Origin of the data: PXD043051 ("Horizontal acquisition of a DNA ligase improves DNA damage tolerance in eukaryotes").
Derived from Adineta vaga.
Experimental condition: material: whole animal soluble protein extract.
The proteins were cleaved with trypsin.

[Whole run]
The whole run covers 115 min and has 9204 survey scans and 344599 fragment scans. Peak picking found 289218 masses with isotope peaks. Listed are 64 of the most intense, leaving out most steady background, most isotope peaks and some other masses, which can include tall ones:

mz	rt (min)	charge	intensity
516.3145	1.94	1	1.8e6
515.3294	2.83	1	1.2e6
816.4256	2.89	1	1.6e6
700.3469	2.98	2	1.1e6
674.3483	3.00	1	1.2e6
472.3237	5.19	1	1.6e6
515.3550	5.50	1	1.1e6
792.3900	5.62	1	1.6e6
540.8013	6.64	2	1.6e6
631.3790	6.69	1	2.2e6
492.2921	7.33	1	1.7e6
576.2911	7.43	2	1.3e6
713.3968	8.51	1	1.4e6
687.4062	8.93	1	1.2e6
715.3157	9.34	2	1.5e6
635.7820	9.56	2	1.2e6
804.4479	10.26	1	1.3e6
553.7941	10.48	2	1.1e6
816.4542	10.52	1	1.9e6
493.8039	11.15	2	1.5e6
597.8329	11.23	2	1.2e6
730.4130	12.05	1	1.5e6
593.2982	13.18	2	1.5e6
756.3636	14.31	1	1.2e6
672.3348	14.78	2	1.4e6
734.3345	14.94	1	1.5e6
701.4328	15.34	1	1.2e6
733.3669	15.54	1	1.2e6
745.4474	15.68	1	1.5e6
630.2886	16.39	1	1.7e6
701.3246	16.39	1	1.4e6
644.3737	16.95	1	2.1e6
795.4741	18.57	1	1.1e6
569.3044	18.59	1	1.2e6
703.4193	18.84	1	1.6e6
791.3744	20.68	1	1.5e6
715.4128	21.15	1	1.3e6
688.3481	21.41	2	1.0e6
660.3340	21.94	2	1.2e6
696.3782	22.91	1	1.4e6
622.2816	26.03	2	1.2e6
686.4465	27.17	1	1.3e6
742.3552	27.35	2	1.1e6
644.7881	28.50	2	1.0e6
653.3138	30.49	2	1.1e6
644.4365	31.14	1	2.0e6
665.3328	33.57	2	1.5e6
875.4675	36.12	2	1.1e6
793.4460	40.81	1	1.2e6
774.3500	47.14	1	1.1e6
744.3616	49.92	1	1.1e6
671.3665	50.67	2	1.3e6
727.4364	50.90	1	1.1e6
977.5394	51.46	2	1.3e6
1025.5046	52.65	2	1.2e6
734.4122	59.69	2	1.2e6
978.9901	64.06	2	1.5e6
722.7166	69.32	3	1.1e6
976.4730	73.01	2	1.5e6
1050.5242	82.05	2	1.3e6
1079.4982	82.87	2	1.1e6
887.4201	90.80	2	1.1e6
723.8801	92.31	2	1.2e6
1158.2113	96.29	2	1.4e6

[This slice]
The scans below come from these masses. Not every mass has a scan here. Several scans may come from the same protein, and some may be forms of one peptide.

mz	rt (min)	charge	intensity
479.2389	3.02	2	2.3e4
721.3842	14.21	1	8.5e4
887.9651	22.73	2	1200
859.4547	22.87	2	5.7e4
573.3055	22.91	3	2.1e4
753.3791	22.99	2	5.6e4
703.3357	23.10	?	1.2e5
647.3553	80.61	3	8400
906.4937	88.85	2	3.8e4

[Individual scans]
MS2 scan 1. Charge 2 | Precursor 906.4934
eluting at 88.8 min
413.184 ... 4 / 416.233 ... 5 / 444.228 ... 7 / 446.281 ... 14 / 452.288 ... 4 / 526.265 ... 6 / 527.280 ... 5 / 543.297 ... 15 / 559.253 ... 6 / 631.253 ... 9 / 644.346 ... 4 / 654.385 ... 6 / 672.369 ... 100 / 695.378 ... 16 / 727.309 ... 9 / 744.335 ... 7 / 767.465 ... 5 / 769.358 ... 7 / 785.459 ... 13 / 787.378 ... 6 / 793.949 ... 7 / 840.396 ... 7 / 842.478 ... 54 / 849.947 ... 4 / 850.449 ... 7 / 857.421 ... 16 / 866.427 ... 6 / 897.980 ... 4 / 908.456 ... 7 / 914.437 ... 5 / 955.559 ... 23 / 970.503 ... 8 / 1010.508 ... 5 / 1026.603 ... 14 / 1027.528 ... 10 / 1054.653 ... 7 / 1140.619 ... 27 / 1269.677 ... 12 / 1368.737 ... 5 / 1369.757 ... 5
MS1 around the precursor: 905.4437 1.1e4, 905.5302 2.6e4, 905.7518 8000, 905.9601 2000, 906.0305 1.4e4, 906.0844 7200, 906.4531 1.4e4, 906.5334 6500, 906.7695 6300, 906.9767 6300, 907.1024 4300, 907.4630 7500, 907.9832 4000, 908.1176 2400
Peak assignments:
- y3 +WIK, 446.281
- y5 +PE, 672.369
- y6 +L, 785.459
- y7 +G, 842.478
- y8 +L, 955.559
- y9 +A, 1026.603
- y11 +EN, 1269.677
- y12 +V, 1368.737
- y15(2+) +LGC(cam), 849.947
- b4, 444.228
- b5 +V, 543.297
- b8 +ENA, 857.421
- b9 +L, 970.503
- b10 +G, 1027.528
- b11 +L, 1140.619
- b7-17, 769.358
- b8-17, 840.396
- b10-17, 1010.508
- a4, 416.233
- prec-17(2+), 897.980
- internal PEW, 413.184
- internal LPEW, 526.265
- y15(2+) isotope, 850.449
Top hit: ILGC(cam)VENALGLPEWIK, probability 0.99
Protein: Formate dehydrogenase (XAT740_LOCUS43015, A0A815X3E6, Adineta ricciae)

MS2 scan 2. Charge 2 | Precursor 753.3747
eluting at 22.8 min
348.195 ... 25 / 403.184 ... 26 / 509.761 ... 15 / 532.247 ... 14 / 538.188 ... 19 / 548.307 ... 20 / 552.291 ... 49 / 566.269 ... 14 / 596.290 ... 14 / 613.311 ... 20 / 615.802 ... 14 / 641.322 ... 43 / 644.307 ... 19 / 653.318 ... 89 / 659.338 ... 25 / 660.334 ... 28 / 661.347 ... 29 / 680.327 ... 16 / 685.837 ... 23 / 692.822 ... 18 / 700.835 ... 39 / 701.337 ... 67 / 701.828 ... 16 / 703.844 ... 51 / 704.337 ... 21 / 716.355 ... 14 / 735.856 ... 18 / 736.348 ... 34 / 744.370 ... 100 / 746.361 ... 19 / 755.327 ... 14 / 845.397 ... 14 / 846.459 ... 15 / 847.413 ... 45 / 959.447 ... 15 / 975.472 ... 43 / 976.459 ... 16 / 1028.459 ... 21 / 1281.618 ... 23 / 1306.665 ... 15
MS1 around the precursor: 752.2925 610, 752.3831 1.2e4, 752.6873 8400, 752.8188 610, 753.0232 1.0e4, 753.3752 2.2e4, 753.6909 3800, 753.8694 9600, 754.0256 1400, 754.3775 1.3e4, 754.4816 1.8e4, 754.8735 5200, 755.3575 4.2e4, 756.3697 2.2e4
Peak assignments:
- y6, 661.347
- y8 +GE, 847.413
- y9 +Q, 975.472
- y10(2+) +K, 552.291
- y12(2+) +SD, 653.318
- y13(2+) +T, 703.844
- b4, 403.184
- b6 +KQ, 659.338
- b7 +G, 716.355
- b8 +E, 845.397
- b9 +N, 959.447
- b12(2+) +SLA, 615.802
- b13(2+) +E, 680.327
- y12-18(2+), 644.307
- b6-18, 641.322
- b10-18, 1028.459
- prec-18(2+), 744.370
Top hit: VTSDKQGENSLAEK, probability 0.99
Protein: Formate dehydrogenase (XAT740_LOCUS43015, A0A815X3E6, Adineta ricciae)

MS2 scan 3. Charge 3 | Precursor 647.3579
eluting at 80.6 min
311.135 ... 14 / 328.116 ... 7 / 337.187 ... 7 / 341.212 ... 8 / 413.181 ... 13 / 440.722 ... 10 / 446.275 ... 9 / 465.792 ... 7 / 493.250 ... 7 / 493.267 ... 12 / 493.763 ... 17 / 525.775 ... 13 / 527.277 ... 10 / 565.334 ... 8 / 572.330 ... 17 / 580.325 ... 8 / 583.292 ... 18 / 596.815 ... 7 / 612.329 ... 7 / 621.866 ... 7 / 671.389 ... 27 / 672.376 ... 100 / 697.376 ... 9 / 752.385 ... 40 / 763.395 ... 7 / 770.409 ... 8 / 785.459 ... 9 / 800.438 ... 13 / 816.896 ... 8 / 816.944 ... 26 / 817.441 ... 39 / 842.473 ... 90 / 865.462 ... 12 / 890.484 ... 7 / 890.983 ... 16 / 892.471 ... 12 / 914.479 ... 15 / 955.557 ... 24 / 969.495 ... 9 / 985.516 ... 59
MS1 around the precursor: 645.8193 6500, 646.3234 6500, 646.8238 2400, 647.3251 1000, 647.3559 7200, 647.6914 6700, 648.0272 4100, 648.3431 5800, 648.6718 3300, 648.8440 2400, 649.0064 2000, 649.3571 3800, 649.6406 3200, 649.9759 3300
Against scan 1, this peptide measures about 128.08 Da heavier. The peaks in common include scan 1's y3, y5, y6, y7 and y8. Shifted by that mass: that scan's b5 to 671.389 (b6 here), b8 to 985.516 (b9 here).
Peak assignments:
- y3 +WIK, 446.275
- y5 +PE, 672.376
- y6 +L, 785.459
- y7 +G, 842.473
- y8 +L, 955.557
- b5, 572.330
- b6 +V, 671.389
- b7 +E, 800.438
- b8 +N, 914.479
- b9 +A, 985.516
- b9(2+), 493.267
- internal PEW, 413.181
Top hit: KILGC(cam)VENALGLPEWIK, probability 0.99
Protein: Formate dehydrogenase (XAT740_LOCUS43015, A0A815X3E6, Adineta ricciae)

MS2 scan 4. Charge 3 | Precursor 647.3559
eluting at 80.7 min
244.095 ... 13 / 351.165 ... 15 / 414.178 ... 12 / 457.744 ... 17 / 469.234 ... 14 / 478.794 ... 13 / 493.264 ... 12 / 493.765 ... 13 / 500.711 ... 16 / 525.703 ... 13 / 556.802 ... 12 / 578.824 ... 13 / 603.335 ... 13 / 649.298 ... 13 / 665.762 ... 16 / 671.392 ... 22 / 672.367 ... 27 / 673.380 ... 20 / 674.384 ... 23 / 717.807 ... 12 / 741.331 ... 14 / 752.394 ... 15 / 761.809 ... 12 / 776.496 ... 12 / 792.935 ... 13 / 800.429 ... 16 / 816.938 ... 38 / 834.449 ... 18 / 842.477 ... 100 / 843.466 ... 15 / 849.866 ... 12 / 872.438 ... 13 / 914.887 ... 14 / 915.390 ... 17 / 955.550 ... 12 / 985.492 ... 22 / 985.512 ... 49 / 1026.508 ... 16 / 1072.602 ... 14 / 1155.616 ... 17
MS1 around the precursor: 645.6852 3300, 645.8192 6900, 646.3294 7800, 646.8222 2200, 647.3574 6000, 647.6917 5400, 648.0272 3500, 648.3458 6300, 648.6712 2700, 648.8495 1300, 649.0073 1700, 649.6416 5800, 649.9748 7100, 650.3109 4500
The same precursor as scan 3 and at about the same time. The peaks in common include that scan's b6, b7, b9, b9(2+), y5, y7 and y8.
Peak assignments:
- y5, 672.367
- y7 +GL, 842.477
- y8 +L, 955.550
- b6, 671.392
- b7 +E, 800.429
- b8(2+) +N, 457.744
- b9 +A, 985.512
- b9(2+), 493.264
- b11 +LG, 1155.616
- b13-18(2+), 674.384
- b9(2+) isotope, 493.765
Top hit: KILGC(cam)VENALGLPEWIK, probability 0.90
Protein: Formate dehydrogenase (XAT740_LOCUS43015, A0A815X3E6, Adineta ricciae)

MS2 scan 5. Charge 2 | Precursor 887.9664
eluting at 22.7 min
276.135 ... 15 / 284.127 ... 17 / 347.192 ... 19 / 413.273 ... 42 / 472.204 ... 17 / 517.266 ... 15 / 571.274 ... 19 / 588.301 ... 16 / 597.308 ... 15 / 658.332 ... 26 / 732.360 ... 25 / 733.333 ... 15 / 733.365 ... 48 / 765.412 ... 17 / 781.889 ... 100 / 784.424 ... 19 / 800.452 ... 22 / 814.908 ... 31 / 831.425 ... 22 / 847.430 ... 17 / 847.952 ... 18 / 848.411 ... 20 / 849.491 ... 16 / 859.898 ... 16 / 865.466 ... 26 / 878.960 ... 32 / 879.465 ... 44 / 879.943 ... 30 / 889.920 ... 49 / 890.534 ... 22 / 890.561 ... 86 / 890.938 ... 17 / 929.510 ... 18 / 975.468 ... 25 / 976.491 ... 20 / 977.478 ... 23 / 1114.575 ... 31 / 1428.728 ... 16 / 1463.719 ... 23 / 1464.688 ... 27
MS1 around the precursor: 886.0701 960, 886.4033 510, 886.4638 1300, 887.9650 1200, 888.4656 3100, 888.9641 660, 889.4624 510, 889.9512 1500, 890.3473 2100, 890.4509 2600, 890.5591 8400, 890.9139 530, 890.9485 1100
Against scan 2, the neutral mass is about 269.18 Da heavier. The peaks in common include that scan's y8 and y9. Shifted by that mass, divided by the ion's charge: scan 2's b8 to 1114.575 (b10 here), b13(2+) to 814.908 (b15(2+) here).
Peak assignments:
- y3 +AEK, 347.192
- y8, 847.430
- y9 +Q, 975.468
- y13, 1463.719
- y13(2+), 732.360
- y14(2+) +V, 781.889
- y15(2+) +V, 831.425
- b4, 413.273
- b7 +SDK(cam), 800.452
- b10 +QGE, 1114.575
- b12(2+) +NS, 658.332
- b13 +L, 1428.728
- b15(2+) +AE, 814.908
- prec-18(2+), 878.960
- prec-17(2+), 879.465
Top hit: LVVTSDK(cam)QGENSLAEK, probability 0.65
Protein: Formate dehydrogenase (XAT740_LOCUS43015, A0A815X3E6, Adineta ricciae), if the peptide is right

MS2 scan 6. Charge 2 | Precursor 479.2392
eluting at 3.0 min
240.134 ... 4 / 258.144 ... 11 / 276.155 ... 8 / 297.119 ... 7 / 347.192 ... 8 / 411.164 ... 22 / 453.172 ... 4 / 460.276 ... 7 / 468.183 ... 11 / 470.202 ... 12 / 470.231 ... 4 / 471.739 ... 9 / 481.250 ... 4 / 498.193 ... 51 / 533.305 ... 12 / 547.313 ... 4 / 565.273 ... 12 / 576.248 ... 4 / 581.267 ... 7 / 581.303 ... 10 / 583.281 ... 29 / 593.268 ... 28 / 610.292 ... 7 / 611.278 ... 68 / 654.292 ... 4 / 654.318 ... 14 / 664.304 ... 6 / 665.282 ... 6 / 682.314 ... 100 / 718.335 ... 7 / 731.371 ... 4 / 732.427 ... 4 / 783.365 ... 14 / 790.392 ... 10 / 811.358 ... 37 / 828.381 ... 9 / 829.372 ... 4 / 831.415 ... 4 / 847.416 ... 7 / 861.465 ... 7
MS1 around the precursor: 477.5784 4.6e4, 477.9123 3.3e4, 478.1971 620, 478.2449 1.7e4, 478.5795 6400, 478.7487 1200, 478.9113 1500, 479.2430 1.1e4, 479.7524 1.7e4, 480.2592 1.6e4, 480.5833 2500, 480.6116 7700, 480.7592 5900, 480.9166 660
Peak assignments: none made
Top hit: unassigned

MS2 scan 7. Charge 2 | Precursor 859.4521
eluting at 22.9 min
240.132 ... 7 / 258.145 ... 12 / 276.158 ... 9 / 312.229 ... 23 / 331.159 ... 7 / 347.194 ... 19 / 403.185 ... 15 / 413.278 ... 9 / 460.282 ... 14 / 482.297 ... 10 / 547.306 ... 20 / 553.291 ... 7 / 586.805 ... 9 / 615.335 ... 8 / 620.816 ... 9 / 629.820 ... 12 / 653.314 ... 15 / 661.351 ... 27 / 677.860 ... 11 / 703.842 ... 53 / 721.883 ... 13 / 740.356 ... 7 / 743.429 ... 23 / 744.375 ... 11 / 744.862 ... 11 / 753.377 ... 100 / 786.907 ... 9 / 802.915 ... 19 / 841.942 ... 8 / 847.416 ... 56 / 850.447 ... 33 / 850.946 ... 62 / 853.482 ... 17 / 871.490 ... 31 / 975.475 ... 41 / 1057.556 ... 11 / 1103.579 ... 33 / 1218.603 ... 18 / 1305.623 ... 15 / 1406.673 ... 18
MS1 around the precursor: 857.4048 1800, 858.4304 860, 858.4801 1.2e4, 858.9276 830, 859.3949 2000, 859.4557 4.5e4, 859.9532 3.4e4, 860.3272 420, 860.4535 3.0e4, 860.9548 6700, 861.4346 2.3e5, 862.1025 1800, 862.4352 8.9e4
Against scan 2, the neutral mass is about 212.15 Da heavier. Recurring here: that scan's y6, y8, y9, y12(2+) and y13(2+). Shifted by that mass, divided by the ion's charge: scan 2's b4 to 615.335 (b6 here), b6 to 871.490 (b8 here), b8 to 1057.556 (b10 here), b12(2+) to 721.883 (b14(2+) here).
Peak assignments:
- y2 +EK, 276.158
- y3 +A, 347.194
- y4 +L, 460.282
- y5 +S, 547.306
- y6 +N, 661.351
- y8 +GE, 847.416
- y9 +Q, 975.475
- y10 +K, 1103.579
- y11 +D, 1218.603
- y12 +S, 1305.623
- y12(2+), 653.314
- y13 +T, 1406.673
- y13(2+), 703.842
- y14(2+) +V, 753.377
- y15(2+) +V, 802.915
- b3 +LVV, 312.229
- b4 +T, 413.278
- b6 +SD, 615.335
- b7 +K, 743.429
- b8 +Q, 871.490
- b10 +GE, 1057.556
- b12(2+) +NS, 629.820
- b14(2+) +LA, 721.883
- y2-18, 258.145
- y14-18(2+), 744.375
- y14-17(2+), 744.862
- b5-18, 482.297
- b8-18, 853.482
- b12-18(2+), 620.816
- prec-18(2+), 850.447
- prec-17(2+), 850.946
- internal VTSD, 403.185
Top hit: LVVTSDKQGENSLAEK, probability 0.99
Protein: Formate dehydrogenase (XAT740_LOCUS43015, A0A815X3E6, Adineta ricciae)

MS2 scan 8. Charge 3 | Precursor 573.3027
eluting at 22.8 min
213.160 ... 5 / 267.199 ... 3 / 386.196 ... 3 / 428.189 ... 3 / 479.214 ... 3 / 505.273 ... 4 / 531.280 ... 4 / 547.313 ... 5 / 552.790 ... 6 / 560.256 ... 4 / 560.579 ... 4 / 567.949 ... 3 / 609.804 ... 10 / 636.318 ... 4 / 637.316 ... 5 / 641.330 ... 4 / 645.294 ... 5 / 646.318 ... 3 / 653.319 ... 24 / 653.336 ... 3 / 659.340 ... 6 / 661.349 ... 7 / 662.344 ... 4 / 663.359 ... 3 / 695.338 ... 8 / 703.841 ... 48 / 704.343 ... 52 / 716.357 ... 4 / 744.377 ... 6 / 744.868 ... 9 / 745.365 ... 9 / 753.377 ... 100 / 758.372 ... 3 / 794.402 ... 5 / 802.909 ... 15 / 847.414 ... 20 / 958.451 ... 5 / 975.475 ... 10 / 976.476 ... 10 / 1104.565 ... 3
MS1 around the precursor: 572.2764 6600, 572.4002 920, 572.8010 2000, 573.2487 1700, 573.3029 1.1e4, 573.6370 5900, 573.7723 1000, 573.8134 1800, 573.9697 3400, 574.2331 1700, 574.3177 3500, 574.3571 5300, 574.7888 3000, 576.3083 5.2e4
Same neutral mass as scan 7, at another charge and at about the same time. Shared peaks include scan 7's y5, y6, y8, y9, y12(2+), y13(2+), y14(2+) and y15(2+).
Peak assignments:
- y5, 547.313
- y6 +N, 661.349
- y8 +GE, 847.414
- y9 +Q, 975.475
- y11(2+) +DK, 609.804
- y12(2+) +S, 653.319
- y13(2+) +T, 703.841
- y14(2+) +V, 753.377
- y15(2+) +V, 802.909
- b2 +LV, 213.160
- y9-17, 958.451
- y14-18(2+), 744.377
- y14-17(2+), 744.868
- y15-17(2+), 794.402
- y13(2+) isotope, 704.343
- y14-17(2+) isotope, 745.365
- y9 isotope, 976.476
Top hit: LVVTSDKQGENSLAEK, probability 0.99
Protein: Formate dehydrogenase (XAT740_LOCUS43015, A0A815X3E6, Adineta ricciae)

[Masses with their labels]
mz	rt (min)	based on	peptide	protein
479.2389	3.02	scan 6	unknown	-
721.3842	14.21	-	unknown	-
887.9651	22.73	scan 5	LVVTSDK(cam)QGENSLAEK (uncertain)	Formate dehydrogenase (A0A815X3E6), if the peptide is right
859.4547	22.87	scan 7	LVVTSDKQGENSLAEK	Formate dehydrogenase (A0A815X3E6)
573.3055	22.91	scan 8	LVVTSDKQGENSLAEK	Formate dehydrogenase (A0A815X3E6)
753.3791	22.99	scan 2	VTSDKQGENSLAEK	Formate dehydrogenase (A0A815X3E6)
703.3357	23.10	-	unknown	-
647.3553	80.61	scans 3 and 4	KILGC(cam)VENALGLPEWIK	Formate dehydrogenase (A0A815X3E6)
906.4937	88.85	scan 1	ILGC(cam)VENALGLPEWIK	Formate dehydrogenase (A0A815X3E6)

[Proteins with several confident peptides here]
- Scans 1, 2, 3, 4, 7 and 8: 4 peptides of Formate dehydrogenase (XAT740_LOCUS43015, A0A815X3E6, Adineta ricciae). These scans cover residues 102-118 and 128-143 of its 449 residues. Scan 5 may belong here too.